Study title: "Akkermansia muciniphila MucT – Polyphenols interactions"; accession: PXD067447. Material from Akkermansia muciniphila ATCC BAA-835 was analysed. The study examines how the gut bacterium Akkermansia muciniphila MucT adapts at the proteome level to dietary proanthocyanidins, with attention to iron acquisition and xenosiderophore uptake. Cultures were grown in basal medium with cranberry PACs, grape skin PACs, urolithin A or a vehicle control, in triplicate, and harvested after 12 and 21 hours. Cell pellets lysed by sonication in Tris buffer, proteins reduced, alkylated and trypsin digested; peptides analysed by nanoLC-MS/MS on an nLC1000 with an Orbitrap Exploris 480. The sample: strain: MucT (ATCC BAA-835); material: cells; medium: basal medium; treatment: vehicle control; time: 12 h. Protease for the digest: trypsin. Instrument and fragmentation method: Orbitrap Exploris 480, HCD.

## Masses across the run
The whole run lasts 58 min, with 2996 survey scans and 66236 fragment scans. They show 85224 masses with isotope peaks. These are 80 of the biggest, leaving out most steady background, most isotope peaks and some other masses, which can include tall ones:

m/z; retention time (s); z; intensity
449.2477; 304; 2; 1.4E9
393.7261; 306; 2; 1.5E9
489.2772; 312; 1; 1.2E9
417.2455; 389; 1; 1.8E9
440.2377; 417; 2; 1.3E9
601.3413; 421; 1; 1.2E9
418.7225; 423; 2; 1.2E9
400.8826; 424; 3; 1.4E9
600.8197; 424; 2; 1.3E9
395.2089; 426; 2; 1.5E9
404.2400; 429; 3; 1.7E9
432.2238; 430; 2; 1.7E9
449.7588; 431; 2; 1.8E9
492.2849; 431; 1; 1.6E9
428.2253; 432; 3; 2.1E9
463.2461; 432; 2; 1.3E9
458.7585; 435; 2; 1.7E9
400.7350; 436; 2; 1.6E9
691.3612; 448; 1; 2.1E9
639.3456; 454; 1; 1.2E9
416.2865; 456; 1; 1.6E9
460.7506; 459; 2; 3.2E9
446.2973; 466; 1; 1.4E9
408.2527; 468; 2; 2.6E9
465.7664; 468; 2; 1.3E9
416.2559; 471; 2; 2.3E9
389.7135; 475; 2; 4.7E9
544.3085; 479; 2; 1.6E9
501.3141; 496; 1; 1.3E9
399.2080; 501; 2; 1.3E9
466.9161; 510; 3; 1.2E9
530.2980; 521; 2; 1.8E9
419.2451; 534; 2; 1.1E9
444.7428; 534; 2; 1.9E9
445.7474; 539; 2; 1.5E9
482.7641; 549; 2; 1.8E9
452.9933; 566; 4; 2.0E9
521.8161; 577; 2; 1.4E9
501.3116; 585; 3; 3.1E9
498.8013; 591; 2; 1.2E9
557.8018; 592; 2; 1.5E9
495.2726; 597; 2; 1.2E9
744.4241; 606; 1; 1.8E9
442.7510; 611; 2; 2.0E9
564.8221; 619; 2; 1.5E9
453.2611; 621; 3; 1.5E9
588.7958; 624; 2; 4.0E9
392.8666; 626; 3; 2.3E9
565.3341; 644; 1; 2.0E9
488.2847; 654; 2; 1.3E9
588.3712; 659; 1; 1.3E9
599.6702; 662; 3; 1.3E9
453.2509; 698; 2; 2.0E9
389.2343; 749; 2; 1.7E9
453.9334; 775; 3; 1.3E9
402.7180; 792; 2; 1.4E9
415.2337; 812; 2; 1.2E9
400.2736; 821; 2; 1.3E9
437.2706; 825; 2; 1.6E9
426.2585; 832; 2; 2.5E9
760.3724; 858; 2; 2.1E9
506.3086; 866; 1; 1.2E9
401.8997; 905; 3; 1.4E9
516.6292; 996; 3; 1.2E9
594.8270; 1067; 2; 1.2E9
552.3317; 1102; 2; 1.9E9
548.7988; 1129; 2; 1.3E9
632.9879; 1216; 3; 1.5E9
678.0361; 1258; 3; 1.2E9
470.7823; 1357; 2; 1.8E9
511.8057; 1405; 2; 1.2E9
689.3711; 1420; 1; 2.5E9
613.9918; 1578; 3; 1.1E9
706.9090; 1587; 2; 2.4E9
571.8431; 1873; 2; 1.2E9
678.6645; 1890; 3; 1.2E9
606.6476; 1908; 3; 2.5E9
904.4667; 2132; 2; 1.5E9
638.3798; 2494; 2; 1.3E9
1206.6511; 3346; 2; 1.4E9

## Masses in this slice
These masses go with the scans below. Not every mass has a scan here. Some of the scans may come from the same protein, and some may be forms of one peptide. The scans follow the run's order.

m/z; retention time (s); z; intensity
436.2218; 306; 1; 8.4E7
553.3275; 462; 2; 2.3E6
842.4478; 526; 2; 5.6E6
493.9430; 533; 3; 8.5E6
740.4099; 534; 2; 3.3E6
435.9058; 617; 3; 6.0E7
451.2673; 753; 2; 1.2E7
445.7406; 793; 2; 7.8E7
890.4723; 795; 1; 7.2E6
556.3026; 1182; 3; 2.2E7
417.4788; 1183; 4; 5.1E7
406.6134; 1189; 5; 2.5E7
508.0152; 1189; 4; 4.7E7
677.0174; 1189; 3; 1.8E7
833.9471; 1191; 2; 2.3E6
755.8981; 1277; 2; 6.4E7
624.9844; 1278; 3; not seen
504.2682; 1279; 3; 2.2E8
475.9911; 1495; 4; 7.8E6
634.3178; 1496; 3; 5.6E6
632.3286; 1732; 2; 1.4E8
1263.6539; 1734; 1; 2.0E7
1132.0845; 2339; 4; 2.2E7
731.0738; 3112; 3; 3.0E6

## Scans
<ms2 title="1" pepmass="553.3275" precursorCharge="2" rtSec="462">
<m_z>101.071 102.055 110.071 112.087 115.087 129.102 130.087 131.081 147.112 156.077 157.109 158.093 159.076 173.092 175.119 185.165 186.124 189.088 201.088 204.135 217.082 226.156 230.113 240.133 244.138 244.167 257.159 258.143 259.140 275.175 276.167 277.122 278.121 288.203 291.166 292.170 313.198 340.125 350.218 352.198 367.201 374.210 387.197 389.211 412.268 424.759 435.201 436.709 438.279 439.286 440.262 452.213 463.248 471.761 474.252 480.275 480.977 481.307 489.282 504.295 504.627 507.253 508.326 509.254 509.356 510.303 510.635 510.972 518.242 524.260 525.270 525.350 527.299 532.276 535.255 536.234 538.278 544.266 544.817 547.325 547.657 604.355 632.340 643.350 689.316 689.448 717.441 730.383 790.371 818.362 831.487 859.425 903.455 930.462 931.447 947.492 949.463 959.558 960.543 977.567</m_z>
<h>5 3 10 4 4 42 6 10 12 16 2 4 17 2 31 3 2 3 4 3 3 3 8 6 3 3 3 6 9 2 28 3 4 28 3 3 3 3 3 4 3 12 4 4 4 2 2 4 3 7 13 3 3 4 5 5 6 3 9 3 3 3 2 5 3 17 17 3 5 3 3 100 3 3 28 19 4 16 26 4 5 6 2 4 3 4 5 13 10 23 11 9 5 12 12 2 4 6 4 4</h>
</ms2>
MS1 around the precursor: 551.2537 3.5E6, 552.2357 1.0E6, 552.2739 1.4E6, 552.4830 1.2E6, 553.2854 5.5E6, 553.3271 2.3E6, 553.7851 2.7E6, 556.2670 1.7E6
Match: VGRYKINQK - very strong
From: DNA-directed RNA polymerase subunit beta (rpoB, B2UQY2)
Annotated peaks: 101.071 imm. Q | 112.087 imm. R-NH3 | 129.102 a2 | 130.087 y1-NH3 | 147.112 y1 | 257.159 y2-H2O | 258.143 y2-NH3 | 275.175 y2 | 313.198 b3 | 350.218 b6-H2O++ | 389.211 y3 | 471.761 b8-NH3++ | 480.275 b8++ | 544.817 precursor-NH3++ | 604.355 b5 | 689.448 a6 | 717.441 b6 | 831.487 b7 | 959.558 b8

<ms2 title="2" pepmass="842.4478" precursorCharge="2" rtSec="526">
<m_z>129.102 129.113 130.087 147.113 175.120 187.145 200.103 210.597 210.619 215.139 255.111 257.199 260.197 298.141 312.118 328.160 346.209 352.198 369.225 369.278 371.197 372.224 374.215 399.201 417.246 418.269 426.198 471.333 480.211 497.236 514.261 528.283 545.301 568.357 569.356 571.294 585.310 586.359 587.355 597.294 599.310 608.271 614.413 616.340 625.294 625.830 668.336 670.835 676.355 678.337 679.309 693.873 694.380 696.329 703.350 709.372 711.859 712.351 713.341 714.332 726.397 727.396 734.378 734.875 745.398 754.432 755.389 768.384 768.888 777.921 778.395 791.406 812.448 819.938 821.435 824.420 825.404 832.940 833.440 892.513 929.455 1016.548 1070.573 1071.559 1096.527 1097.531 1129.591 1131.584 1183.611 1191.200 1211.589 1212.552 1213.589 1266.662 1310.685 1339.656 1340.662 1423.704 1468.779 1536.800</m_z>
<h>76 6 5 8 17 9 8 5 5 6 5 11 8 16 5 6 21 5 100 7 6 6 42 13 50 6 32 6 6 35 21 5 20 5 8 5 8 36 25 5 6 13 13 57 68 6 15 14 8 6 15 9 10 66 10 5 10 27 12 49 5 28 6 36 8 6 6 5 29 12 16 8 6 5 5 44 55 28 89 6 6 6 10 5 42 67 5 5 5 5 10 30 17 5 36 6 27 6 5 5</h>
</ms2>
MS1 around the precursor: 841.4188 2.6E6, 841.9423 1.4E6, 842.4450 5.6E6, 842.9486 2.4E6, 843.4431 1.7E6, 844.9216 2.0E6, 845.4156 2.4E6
Match: TLKKDPAHDEESALK isolated at M+2 - strong
From: DNA-directed RNA polymerase subunit beta (rpoB, B2UQY2)
Annotated peaks: 129.102 y1-H2O | 130.087 y1-NH3 | 147.113 y1 | 187.145 a2 | 215.139 b2 | 260.197 y2 | 418.269 y4 | 471.333 b4 | 586.359 b5 | 676.355 y6 | 711.859 b13++ | 734.378 y13++ | 734.875 y13++ isotope | 768.384 b14++ | 768.888 b14++ isotope | 832.940 precursor-NH3++ | 833.440 precursor-NH3++ isotope | 1096.527 y10 | 1097.531 y10 isotope | 1339.656 y12 | 1340.662 y12 isotope

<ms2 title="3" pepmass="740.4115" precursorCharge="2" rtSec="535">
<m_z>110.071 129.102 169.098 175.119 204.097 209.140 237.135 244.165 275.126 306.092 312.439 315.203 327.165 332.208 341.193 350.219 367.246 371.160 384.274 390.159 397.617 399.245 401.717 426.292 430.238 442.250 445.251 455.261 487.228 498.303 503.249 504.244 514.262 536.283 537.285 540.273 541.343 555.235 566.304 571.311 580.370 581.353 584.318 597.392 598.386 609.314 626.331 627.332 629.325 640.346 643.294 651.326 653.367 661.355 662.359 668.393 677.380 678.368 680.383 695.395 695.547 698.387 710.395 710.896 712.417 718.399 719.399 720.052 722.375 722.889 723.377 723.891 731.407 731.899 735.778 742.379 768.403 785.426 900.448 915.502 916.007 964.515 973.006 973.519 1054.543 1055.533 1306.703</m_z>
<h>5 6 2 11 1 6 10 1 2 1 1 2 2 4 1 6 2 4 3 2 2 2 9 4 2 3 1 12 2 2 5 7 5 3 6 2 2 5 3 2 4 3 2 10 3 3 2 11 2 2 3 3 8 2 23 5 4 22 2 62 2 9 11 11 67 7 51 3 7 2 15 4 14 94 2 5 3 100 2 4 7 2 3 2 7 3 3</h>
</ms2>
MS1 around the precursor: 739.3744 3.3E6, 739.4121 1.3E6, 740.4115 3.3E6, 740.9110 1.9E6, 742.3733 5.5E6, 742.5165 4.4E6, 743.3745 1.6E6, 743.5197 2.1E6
Match: RLRPGDPATAAQAR - very strong
From: DNA-directed RNA polymerase subunit beta (rpoB, B2UQY2)
Annotated peaks: 169.098 internal PA | 175.119 y1 | 367.246 internal LRP | 426.292 b3 | 445.251 y4 | 540.273 internal PATAAQ | 580.370 b5 | 609.314 b12-NH3++ | 653.367 b13++ | 662.359 y13++ | 677.380 b6-H2O | 678.368 b6-NH3 | 695.395 b6 | 731.407 precursor-H2O++ | 731.899 precursor-NH3++ | 768.403 y8-NH3 | 785.426 y8 | 900.448 y9 | 964.515 b9 | 1054.543 y11 | 1306.703 y13-NH3

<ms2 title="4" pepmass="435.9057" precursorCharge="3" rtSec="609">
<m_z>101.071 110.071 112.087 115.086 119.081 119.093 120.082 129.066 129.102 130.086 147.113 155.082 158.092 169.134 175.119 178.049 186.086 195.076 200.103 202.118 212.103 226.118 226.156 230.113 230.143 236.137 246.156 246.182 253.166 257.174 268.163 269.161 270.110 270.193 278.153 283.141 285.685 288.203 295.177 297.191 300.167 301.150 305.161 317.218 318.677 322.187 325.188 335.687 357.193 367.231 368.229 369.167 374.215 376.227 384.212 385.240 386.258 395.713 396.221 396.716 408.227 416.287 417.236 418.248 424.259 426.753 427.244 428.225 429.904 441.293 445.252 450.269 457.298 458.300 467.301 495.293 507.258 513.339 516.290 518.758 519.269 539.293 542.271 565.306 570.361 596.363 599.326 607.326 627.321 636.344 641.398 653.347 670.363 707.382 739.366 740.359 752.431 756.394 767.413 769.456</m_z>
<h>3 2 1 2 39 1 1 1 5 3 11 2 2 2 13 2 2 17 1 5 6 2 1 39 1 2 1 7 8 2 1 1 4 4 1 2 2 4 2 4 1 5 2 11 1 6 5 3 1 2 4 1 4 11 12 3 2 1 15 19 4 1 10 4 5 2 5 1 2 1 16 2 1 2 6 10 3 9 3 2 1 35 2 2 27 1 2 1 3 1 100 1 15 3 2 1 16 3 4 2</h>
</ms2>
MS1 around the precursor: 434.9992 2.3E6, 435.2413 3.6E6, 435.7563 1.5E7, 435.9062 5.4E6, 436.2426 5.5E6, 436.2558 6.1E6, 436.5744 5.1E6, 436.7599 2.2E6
Match: LRPGDPAT[Dehydrated]AAQAR - strong
From: DNA-directed RNA polymerase subunit beta (rpoB, B2UQY2)
Annotated peaks: 101.071 imm. Q | 112.087 imm. R-NH3 | 158.092 y1-NH3 | 175.119 y1 | 226.118 internal AT[Dehydrated]A | 246.156 y2 | 253.166 b2-NH3 | 270.110 internal PGD | 270.193 b2 | 300.167 y6++ | 318.677 b6++ | 335.687 y7++ | 357.193 y3-NH3 | 374.215 y3 | 384.212 y8++ | 395.713 b8++ | 427.244 y4-H2O | 428.225 y4-NH3 | 429.904 precursor-H2O+++ | 445.252 y4 | 516.290 y5 | 518.758 y11++ | 539.293 b5 | 599.326 y6 | 636.344 b6 | 670.363 y7 | 707.382 b7 | 767.413 y8

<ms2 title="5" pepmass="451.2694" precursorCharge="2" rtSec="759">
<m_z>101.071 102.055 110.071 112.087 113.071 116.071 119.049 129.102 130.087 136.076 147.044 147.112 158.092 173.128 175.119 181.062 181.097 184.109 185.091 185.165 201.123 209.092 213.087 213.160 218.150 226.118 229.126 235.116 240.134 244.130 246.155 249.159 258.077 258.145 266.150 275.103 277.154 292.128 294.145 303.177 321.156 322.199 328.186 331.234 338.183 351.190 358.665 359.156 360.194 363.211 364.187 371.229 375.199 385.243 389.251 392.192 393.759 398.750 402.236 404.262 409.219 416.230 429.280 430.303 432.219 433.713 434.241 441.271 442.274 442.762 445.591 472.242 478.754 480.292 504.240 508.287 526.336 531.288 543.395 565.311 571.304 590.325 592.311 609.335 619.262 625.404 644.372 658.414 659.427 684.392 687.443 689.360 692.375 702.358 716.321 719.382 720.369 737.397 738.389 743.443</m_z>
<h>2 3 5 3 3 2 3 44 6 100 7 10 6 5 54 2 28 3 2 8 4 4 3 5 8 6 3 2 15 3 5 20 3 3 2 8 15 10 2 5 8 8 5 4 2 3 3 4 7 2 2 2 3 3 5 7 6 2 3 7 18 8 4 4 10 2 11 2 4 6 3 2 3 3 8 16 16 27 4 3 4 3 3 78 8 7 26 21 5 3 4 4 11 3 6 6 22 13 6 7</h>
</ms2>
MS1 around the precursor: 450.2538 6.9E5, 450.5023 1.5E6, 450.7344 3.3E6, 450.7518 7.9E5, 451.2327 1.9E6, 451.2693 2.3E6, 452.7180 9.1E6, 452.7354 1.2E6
Match: DKDLVLAK - strong
From: DNA-directed RNA polymerase subunit beta (rpoB, B2UQY2)
Annotated peaks: 129.102 y1-H2O | 130.087 y1-NH3 | 147.112 y1 | 201.123 y2-NH3 | 218.150 y2 | 226.118 b2-H2O | 244.130 b2 | 277.154 b5-H2O++ | 331.234 y3 | 359.156 b3 | 385.243 y7-NH3++ | 393.759 y7++ | 430.303 y4 | 442.762 precursor-NH3++ | 472.242 b4 | 571.304 b5 | 658.414 y6 | 684.392 b6
Probable co-eluting peptide: GTVIVEGAR, charge 2, m/z 451.26; its peaks: 175.119 y1 | 246.155 y2 | 258.145 b3 | 303.177 y3 | 371.229 b4 | 432.219 y4 | 531.288 y5 | 644.372 y6 | 743.443 y7

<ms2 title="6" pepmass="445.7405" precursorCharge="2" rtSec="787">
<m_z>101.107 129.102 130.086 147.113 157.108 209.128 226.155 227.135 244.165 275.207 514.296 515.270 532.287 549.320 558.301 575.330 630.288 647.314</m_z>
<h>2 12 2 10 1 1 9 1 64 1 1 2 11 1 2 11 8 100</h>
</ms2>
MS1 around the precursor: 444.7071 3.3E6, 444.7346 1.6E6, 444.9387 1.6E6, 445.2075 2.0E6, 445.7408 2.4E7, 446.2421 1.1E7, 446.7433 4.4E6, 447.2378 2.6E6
Match: RLFDDPK - very strong
From: DNA-directed RNA polymerase subunit beta (rpoB, B2UQY2)
Annotated peaks: 101.107 imm. K | 129.102 y1-H2O | 130.086 y1-NH3 | 147.113 y1 | 226.155 y2-H2O | 227.135 y2-NH3 | 244.165 y2 | 515.270 b4-NH3 | 532.287 b4 | 630.288 b5-NH3 | 647.314 b5

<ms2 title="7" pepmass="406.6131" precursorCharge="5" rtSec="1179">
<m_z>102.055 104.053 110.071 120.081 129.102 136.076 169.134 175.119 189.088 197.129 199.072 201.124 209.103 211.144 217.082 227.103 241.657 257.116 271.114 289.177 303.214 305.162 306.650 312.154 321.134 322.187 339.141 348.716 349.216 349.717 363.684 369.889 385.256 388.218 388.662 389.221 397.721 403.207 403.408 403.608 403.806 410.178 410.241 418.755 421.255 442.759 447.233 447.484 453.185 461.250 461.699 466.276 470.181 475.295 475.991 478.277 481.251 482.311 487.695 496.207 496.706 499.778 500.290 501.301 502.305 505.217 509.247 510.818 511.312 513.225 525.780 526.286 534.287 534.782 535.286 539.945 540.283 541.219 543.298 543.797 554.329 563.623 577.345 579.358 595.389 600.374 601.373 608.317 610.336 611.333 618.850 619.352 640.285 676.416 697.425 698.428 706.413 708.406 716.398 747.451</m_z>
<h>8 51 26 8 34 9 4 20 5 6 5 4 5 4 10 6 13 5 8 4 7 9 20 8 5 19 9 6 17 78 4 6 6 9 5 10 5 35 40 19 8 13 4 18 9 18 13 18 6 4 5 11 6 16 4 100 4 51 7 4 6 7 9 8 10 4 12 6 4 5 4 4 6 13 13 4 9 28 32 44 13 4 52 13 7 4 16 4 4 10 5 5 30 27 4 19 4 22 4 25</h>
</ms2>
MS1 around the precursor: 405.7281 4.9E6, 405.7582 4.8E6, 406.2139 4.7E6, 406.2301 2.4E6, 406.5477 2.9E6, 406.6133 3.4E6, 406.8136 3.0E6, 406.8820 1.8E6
Match: KDPAHDEESALKEIYKR - very strong
From: DNA-directed RNA polymerase subunit beta (rpoB, B2UQY2)
Annotated peaks: 102.055 imm. E | 110.071 imm. H | 136.076 imm. Y | 175.119 y1 | 227.103 b2-NH3 | 303.214 y2 | 369.889 y9+++ | 388.662 b7-NH3++ | 403.207 precursor-NH3^5 | 403.408 precursor-NH3^5 isotope | 403.608 precursor-NH3^5 2nd isotope | 403.806 precursor-NH3^5 3rd isotope | 410.241 y6-NH3++ | 418.755 y6++ | 453.185 b8-NH3++ | 461.699 b8++ | 466.276 y3 | 475.295 y7++ | 496.207 b9-H2O++ | 496.706 b9-NH3++ | 502.305 y8-NH3++ | 505.217 b9++ | 510.818 y8++ | 539.945 y13+++ | 554.329 y9++ | 563.623 y14+++ | 579.358 y4 | 610.336 y10-NH3++ | 618.850 y10++ | 619.352 y10++ isotope | 708.406 y5
Probable co-eluting peptide: MSNHAVVGVFR, charge 3, m/z 406.21; its peaks: 322.187 y2 | 421.255 y3 | 470.181 b4 | 478.277 y4 | 541.219 b5 | 577.345 y5 | 640.285 b6 | 676.416 y6 | 747.451 y7

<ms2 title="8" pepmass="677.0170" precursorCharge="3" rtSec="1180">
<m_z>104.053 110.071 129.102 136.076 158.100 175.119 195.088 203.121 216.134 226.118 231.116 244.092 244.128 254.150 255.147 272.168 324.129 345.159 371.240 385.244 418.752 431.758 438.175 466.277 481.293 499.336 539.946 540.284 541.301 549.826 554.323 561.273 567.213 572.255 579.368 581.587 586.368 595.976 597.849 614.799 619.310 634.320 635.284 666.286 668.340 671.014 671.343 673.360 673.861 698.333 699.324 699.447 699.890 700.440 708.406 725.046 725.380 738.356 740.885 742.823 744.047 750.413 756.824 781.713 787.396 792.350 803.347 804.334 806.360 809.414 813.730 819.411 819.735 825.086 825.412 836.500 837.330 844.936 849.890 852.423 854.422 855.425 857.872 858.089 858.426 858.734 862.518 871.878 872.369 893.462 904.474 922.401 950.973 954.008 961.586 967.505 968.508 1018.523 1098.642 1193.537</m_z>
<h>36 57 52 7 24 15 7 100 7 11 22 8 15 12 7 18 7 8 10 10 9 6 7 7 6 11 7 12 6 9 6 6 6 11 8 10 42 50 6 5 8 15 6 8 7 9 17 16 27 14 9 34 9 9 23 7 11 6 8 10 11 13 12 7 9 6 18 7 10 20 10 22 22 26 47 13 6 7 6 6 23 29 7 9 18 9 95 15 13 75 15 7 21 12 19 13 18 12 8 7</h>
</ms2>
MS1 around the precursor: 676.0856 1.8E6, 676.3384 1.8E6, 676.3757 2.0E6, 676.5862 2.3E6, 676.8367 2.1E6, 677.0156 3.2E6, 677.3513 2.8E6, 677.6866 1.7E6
The same neutral mass as scan 7, in a different charge state and at about the same time. Shared peaks include that scan's y1, y3, y4, y5, y6++ and y9++.
Match: KDPAHDEESALKEIYKR - very strong
From: DNA-directed RNA polymerase subunit beta (rpoB, B2UQY2)
Annotated peaks: 110.071 imm. H | 136.076 imm. Y | 175.119 y1 | 216.134 a2 | 226.118 b2-H2O | 244.128 b2 | 324.129 internal AHD | 418.752 y6++ | 466.277 y3 | 554.323 y9++ | 579.368 y4 | 595.976 y15+++ | 634.320 y16+++ | 671.014 precursor-H2O+++ | 671.343 precursor-NH3+++ | 708.406 y5 | 740.885 y12++ | 809.414 y13++ | 836.500 y6 | 844.936 y14++ | 893.462 y15++ | 922.401 b8 | 950.973 y16++ | 1193.537 b11
Probable co-eluting peptide: MVNEGHEVGNHTWNHVYLSKVPR, charge 4, m/z 676.59; its peaks: 231.116 b2 | 345.159 b3 | 371.240 y3 | 499.336 y4 | 586.368 y5 | 699.447 y6 | 862.518 y7 | 961.586 y8 | 1098.642 y9

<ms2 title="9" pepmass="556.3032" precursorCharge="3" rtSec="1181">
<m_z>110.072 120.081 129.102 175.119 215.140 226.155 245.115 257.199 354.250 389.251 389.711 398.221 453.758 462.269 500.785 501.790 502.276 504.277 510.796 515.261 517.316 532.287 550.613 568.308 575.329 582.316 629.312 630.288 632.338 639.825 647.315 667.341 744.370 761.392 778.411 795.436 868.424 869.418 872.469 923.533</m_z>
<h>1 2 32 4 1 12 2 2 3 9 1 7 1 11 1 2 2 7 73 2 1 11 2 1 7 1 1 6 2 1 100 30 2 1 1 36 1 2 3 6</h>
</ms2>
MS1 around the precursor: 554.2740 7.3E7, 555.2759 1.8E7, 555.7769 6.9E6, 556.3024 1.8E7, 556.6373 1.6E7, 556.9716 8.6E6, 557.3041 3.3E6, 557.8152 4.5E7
Relative to scan 6, this peptide measures about 776.42 Da heavier. Recurring here: scan 6's b4 and b5. Moved by the same mass: scan 6's y1 to 923.533 (y7 here).
Match: RLFDDPKKYDLTR - very strong
From: DNA-directed RNA polymerase subunit beta (rpoB, B2UQY2)
Annotated peaks: 120.081 imm. F | 175.119 y1 | 215.140 internal LT | 226.155 internal PK | 257.199 internal KK | 354.250 internal PKK | 389.251 y3 | 389.711 y6-NH3++ | 398.221 y6++ | 453.758 y7-NH3++ | 462.269 y7++ | 500.785 b8++ | 501.790 y8-H2O++ | 504.277 y4 | 510.796 y8++ | 515.261 b4-NH3 | 517.316 internal PKKY | 532.287 b4 | 568.308 y9++ | 582.316 b9++ | 630.288 b5-NH3 | 632.338 internal PKKYD | 639.825 b10++ | 647.315 b5 | 667.341 y5 | 744.370 b6 | 778.411 y6-NH3 | 795.436 y6 | 872.469 b7 | 923.533 y7

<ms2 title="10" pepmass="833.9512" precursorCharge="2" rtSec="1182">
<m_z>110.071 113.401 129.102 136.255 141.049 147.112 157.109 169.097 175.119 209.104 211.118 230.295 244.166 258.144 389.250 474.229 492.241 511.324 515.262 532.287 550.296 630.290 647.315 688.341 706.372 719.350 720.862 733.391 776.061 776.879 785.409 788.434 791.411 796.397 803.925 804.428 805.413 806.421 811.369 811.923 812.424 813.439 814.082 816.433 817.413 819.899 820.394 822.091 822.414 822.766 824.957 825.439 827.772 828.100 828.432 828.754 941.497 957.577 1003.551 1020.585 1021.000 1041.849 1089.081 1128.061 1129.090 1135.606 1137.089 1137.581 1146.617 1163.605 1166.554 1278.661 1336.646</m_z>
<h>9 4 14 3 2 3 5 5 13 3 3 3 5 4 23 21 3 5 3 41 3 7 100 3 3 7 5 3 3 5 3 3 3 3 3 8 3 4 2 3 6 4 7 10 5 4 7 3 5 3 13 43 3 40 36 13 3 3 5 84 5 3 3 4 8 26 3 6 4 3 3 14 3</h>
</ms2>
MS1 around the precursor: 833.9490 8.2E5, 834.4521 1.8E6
Same neutral mass as scan 9, at another charge and at about the same time. Shared peaks include scan 9's b4, b5, y1 and y3.
Match: RLFDDPKKYDLTR - strong
From: DNA-directed RNA polymerase subunit beta (rpoB, B2UQY2)
Annotated peaks: 157.109 y1-H2O | 175.119 y1 | 389.250 y3 | 515.262 b4-NH3 | 532.287 b4 | 630.290 b5-NH3 | 647.315 b5 | 825.439 precursor-NH3++ | 1003.551 y8-NH3 | 1020.585 y8 | 1135.606 y9 | 1163.605 b9 | 1278.661 b10

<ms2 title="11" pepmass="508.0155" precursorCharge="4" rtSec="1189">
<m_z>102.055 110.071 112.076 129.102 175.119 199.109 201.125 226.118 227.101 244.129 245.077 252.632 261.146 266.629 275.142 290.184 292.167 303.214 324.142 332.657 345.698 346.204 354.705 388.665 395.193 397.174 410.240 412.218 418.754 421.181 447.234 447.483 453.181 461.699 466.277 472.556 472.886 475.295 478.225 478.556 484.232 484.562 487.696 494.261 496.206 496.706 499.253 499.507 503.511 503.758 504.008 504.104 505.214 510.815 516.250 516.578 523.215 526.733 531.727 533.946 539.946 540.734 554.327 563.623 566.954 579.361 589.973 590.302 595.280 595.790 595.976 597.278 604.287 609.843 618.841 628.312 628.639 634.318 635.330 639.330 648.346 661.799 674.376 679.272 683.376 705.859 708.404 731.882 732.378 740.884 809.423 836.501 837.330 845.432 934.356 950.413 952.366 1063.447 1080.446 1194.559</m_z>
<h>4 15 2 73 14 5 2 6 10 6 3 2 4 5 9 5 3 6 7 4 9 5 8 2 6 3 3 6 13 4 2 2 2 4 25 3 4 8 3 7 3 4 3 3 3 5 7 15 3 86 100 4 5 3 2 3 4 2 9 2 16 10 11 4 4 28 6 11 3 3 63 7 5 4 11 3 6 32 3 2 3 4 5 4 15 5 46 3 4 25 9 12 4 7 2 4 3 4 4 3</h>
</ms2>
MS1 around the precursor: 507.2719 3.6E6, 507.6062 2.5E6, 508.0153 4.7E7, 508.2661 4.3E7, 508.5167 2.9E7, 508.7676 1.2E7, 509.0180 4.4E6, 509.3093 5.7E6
Same neutral mass as scan 8, at another charge and at about the same time. Shared peaks include that scan's y5, y6, y6++, y9++, y12++, y13++, y15+++ and y16+++.
Match: KDPAHDEESALKEIYKR - very strong
From: DNA-directed RNA polymerase subunit beta (rpoB, B2UQY2)
Annotated peaks: 102.055 imm. E | 110.071 imm. H | 175.119 y1 | 226.118 b2-H2O | 227.101 b2-NH3 | 244.129 b2 | 245.077 internal DE | 266.629 b5-NH3++ | 275.142 b5++ | 290.184 y4++ | 292.167 internal YK | 303.214 y2 | 324.142 b6-NH3++ | 332.657 b6++ | 345.698 y5-H2O++ | 354.705 y5++ | 388.665 b7-NH3++ | 395.193 b4-NH3 | 397.174 b7++ | 410.240 y6-NH3++ | 412.218 b4 | 418.754 y6++ | 421.181 internal DPAH | 447.234 y15++++ | 447.483 y15++++ isotope | 453.181 b8-NH3++ | 461.699 b8++ | 466.277 y3 | 475.295 y7++ | 484.232 b13+++ | 484.562 b13+++ isotope | 494.261 y12+++ | 496.206 b9-H2O++ | 496.706 b9-NH3++ | 503.511 precursor-H2O++++ | 503.758 precursor-NH3++++ | 504.008 precursor-NH3++++ isotope | 505.214 b9++ | 510.815 y8++ | 531.727 b10-H2O++ | 539.946 y13+++ | 540.734 b10++ | 554.327 y9++ | 563.623 y14+++ | 579.361 y4 | 595.976 y15+++ | 597.278 b11++ | 609.843 y10-H2O++ | 634.318 y16+++ | 679.272 internal PAHDEE | 683.376 y11++ | 708.404 y5 | 731.882 y12-H2O++ | 732.378 y12-NH3++ | 740.884 y12++ | 809.423 y13++ | 836.501 y6

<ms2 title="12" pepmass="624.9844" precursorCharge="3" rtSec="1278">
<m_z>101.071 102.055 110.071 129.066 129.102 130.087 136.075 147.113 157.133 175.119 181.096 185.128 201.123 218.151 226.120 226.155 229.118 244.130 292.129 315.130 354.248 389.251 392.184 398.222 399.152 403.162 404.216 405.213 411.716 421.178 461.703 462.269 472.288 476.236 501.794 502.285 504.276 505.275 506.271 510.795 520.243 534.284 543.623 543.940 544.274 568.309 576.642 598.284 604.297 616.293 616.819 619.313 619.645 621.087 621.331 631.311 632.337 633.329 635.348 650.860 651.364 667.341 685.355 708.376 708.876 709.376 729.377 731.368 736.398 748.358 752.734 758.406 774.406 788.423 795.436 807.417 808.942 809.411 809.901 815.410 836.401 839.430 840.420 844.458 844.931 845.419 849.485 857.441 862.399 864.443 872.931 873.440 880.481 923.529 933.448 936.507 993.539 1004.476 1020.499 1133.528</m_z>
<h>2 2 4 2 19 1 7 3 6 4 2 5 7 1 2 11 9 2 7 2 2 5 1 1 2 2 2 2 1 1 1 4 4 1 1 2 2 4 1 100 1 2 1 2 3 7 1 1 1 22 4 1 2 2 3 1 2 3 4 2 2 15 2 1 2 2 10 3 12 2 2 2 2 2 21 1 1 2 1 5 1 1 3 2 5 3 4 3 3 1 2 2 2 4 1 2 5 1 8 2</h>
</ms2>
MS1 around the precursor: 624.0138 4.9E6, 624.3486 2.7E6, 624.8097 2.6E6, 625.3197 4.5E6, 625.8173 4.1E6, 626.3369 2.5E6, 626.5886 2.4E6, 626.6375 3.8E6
Relative to scan 8, this peptide measures about 156.10 Da lighter. Shared peaks include scan 8's b2. Moved by the same mass, divided by the ion's charge: that scan's y13++ to 731.368 (y12++ here), y15++ to 815.410 (y14++ here), y15+++ to 543.940 (y14+++ here), y16++ to 872.931 (y15++ here).
Match: KDPAHDEESALKEIYK - strong
From: DNA-directed RNA polymerase subunit beta (rpoB, B2UQY2)
Annotated peaks: 102.055 imm. E | 110.071 imm. H | 129.102 y1-H2O | 130.087 y1-NH3 | 136.075 imm. Y | 147.113 y1 | 226.120 b2-H2O | 244.130 b2 | 461.703 b8++ | 534.284 y4-H2O | 543.940 y14+++ | 544.274 y14+++ isotope | 619.313 precursor-NH3+++ | 619.645 precursor-NH3+++ isotope | 731.368 y12++ | 815.410 y14++ | 872.931 y15++ | 873.440 y15++ isotope
Probable co-eluting peptide: GAEGSITYPTVR, charge 2, m/z 625.82; its peaks: 129.066 b2 | 175.119 y1 | 315.130 b4 | 472.288 y4 | 616.293 b7 | 736.398 y6 | 849.485 y7 | 993.539 y9

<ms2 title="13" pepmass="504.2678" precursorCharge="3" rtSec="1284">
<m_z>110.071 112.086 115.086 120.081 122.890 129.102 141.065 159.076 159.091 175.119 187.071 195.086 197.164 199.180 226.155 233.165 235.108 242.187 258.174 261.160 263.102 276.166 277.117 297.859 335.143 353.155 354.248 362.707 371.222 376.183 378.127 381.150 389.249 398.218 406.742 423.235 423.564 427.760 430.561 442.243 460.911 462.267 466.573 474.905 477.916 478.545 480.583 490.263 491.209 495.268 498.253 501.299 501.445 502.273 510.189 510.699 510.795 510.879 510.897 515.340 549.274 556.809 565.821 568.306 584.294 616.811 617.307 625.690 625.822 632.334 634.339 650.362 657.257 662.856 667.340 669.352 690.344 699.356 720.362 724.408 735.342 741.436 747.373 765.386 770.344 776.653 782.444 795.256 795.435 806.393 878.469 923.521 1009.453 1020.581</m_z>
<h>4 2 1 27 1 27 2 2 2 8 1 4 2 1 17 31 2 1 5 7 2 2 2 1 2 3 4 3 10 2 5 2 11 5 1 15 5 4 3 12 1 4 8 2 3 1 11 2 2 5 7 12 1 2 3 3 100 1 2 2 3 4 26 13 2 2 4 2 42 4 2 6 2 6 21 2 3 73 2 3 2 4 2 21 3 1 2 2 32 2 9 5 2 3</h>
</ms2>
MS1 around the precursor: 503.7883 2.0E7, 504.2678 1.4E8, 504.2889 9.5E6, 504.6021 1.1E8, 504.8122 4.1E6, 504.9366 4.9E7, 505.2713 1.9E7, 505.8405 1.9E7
Against scan 9, this peptide measures about 156.11 Da lighter. Recurring here: scan 9's y3, y5, y6, y6++, y7, y7++, y8++ and y9++. Moved by the same mass: scan 9's b4 to 376.183 (b3 here), b5 to 491.209 (b4 here).
Match: LFDDPKKYDLTR - very strong
From: DNA-directed RNA polymerase subunit beta (rpoB, B2UQY2)
Annotated peaks: 112.086 imm. R-NH3 | 120.081 imm. F | 175.119 y1 | 226.155 internal PK | 233.165 a2 | 235.108 internal FD-CO | 261.160 b2 | 263.102 internal FD | 276.166 y2 | 354.248 internal PKK | 376.183 b3 | 378.127 internal FDD | 389.249 y3 | 398.218 y6++ | 462.267 y7++ | 466.573 y11+++ | 491.209 b4 | 502.273 y8-NH3++ | 510.795 y8++ | 568.306 y9++ | 616.811 y10-H2O++ | 617.307 y10-NH3++ | 625.822 y10++ | 632.334 internal PKKYD | 667.340 y5 | 690.344 y11-H2O++ | 699.356 y11++ | 795.435 y6 | 923.521 y7 | 1020.581 y8

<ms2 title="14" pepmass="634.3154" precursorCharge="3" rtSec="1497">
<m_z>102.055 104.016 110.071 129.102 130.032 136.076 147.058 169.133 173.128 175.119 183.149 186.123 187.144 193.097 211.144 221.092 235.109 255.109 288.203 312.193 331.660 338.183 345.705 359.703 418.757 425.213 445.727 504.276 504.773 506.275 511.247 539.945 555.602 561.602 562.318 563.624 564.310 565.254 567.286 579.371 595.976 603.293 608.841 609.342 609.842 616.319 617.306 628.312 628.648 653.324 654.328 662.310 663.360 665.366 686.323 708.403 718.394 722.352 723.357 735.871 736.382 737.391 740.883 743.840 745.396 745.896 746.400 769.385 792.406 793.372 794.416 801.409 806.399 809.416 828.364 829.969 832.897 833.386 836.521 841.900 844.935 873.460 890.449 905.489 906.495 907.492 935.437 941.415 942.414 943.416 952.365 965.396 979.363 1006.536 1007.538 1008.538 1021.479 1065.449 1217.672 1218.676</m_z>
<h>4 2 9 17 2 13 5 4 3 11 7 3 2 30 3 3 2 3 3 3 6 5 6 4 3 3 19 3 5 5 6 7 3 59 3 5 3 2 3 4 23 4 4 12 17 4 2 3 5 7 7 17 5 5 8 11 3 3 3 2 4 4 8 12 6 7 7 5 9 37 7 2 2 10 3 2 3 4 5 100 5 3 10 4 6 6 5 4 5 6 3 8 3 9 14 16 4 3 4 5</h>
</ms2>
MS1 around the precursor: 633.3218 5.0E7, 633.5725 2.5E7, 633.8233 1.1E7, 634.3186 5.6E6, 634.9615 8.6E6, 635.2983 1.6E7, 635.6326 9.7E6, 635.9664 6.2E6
Against scan 7, the neutral mass is about 128.10 Da lighter. Recurring here: scan 7's y1, y5, y6++, y13+++ and y14+++.
Match: DPAHDEESALKEIYKR - strong
From: DNA-directed RNA polymerase subunit beta (rpoB, B2UQY2)
Annotated peaks: 102.055 imm. E | 110.071 imm. H | 136.076 imm. Y | 175.119 y1 | 418.757 y6++ | 539.945 y13+++ | 563.624 y14+++ | 595.976 y15+++ | 609.842 y10-H2O++ | 628.312 precursor-H2O+++ | 628.648 precursor-NH3+++ | 708.403 y5 | 740.883 y12++ | 809.416 y13++ | 844.935 y14++ | 952.365 b9 | 1065.449 b10 | 1218.676 y10-H2O

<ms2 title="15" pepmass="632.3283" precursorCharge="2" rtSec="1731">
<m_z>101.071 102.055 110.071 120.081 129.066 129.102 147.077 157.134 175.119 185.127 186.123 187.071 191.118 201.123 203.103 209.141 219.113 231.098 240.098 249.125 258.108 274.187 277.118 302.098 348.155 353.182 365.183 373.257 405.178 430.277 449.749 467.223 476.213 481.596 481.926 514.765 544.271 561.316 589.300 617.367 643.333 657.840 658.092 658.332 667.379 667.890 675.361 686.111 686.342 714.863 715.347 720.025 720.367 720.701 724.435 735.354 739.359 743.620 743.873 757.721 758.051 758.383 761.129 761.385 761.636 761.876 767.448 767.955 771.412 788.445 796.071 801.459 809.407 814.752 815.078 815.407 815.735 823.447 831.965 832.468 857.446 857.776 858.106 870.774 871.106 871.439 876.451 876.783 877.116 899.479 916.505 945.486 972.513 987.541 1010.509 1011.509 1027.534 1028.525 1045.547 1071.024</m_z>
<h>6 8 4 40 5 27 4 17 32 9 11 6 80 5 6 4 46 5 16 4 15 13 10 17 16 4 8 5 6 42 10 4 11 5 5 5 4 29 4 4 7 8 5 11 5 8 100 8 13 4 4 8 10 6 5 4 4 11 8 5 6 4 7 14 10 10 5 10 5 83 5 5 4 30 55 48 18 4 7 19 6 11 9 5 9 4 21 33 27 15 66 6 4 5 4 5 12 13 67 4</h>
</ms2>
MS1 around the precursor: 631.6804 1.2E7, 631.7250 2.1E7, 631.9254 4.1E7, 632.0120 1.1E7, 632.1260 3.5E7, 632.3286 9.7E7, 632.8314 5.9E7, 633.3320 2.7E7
Match: AFEQLNMGVVR - very strong
From: DNA-directed RNA polymerase subunit beta (rpoB, B2UQY2)
Annotated peaks: 101.071 imm. Q | 102.055 imm. E | 120.081 imm. F | 175.119 y1 | 191.118 a2 | 219.113 b2 | 240.098 internal EQ-H2O | 249.125 internal FE-CO | 258.108 internal EQ | 274.187 y2 | 277.118 internal FE | 348.155 b3 | 373.257 y3 | 405.178 internal FEQ | 430.277 y4 | 476.213 b4 | 514.765 y9-NH3++ | 561.316 y5 | 589.300 b5 | 658.332 y6-NH3 | 675.361 y6 | 771.412 y7-NH3 | 788.445 y7 | 899.479 y8-NH3 | 916.505 y8 | 1027.534 y9-H2O | 1028.525 y9-NH3 | 1045.547 y9

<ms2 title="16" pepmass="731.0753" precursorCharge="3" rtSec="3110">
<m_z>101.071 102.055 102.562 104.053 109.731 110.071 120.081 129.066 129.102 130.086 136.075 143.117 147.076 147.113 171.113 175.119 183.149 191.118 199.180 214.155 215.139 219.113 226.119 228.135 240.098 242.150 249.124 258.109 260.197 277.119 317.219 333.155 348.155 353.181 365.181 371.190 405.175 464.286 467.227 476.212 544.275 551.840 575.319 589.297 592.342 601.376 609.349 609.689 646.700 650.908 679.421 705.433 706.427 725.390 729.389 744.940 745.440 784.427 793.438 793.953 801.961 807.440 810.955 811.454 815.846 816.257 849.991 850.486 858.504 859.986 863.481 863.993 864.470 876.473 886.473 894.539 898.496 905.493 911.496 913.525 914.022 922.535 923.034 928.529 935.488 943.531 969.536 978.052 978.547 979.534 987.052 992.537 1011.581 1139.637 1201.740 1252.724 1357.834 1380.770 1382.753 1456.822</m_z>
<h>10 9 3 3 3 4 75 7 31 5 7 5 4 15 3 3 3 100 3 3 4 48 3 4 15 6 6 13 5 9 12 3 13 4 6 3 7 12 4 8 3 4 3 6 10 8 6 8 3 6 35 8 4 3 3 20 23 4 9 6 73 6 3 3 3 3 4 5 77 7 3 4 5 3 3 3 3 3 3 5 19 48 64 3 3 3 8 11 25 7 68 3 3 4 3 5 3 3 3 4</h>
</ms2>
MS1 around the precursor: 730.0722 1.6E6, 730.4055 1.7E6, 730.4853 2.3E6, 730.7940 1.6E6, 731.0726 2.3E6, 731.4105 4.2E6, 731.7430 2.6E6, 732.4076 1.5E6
Relative to scan 15, the neutral mass is about 927.56 Da heavier. Shared peaks include scan 15's b2, b3, b4 and b5. Shifted by that mass: scan 15's y2 to 1201.740 (y10 here), y4 to 1357.834 (y12 here).
Match: AFEQLNMGVVRQLLQFGIK - very strong
From: DNA-directed RNA polymerase subunit beta (rpoB, B2UQY2)
Annotated peaks: 101.071 imm. Q | 102.055 imm. E | 104.053 imm. M | 120.081 imm. F | 129.102 y1-H2O | 130.086 y1-NH3 | 143.117 internal GI-CO | 147.113 y1 | 171.113 internal GI | 191.118 a2 | 214.155 internal QL-CO | 219.113 b2 | 228.135 internal LN | 240.098 internal EQ-H2O | 242.150 internal QL | 249.124 internal FE-CO | 258.109 internal EQ | 260.197 y2 | 277.119 internal FE | 317.219 y3 | 333.155 internal QFG | 348.155 b3 | 353.181 internal EQL-H2O | 371.190 internal EQL | 405.175 internal FEQ | 464.286 y4 | 476.212 b4 | 551.840 y9++ | 575.319 y5-NH3 | 589.297 b5 | 592.342 y5 | 601.376 y10++ | 650.908 y11++ | 679.421 y12++ | 705.433 y6 | 744.940 y13++ | 745.440 y13++ isotope | 801.961 y14++ | 849.991 y15-NH3++ | 850.486 y15-NH3++ isotope | 858.504 y15++ | 864.470 b15++ | 914.022 y16-NH3++ | 922.535 y16++ | 923.034 y16++ isotope | 978.052 y17-H2O++ | 978.547 y17-NH3++ | 987.052 y17++ | 1201.740 y10 | 1357.834 y12

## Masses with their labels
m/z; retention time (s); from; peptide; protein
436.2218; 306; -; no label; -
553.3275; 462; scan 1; VGRYKINQK; rpoB
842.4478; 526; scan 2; TLKKDPAHDEESALK isolated at M+2; rpoB
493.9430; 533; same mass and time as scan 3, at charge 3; RLRPGDPATAAQAR; rpoB
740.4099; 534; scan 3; RLRPGDPATAAQAR; rpoB
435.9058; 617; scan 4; LRPGDPAT[Dehydrated]AAQAR; rpoB
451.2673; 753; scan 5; DKDLVLAK; rpoB
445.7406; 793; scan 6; RLFDDPK; rpoB
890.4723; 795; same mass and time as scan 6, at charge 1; RLFDDPK; rpoB
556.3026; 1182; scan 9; RLFDDPKKYDLTR; rpoB
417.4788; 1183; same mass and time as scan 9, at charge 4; RLFDDPKKYDLTR; rpoB
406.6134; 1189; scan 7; KDPAHDEESALKEIYKR; rpoB
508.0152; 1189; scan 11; KDPAHDEESALKEIYKR; rpoB
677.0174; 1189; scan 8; KDPAHDEESALKEIYKR; rpoB
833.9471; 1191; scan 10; RLFDDPKKYDLTR; rpoB
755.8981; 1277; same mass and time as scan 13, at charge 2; LFDDPKKYDLTR; rpoB
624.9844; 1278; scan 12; KDPAHDEESALKEIYK; rpoB
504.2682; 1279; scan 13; LFDDPKKYDLTR; rpoB
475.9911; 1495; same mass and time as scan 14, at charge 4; DPAHDEESALKEIYKR; rpoB
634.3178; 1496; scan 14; DPAHDEESALKEIYKR; rpoB
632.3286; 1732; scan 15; AFEQLNMGVVR; rpoB
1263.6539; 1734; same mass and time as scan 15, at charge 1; AFEQLNMGVVR; rpoB
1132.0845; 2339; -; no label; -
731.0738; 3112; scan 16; AFEQLNMGVVRQLLQFGIK; rpoB

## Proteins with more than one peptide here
- Scans 1, 2, 3, 4, 5, 6, 7, 8, 9, 10, 11, 12, 13, 14, 15 and 16: 13 peptides of DNA-directed RNA polymerase subunit beta (rpoB, B2UQY2). These scans cover residues 240-266, 282-314 and 319-340 of its 1312 residues.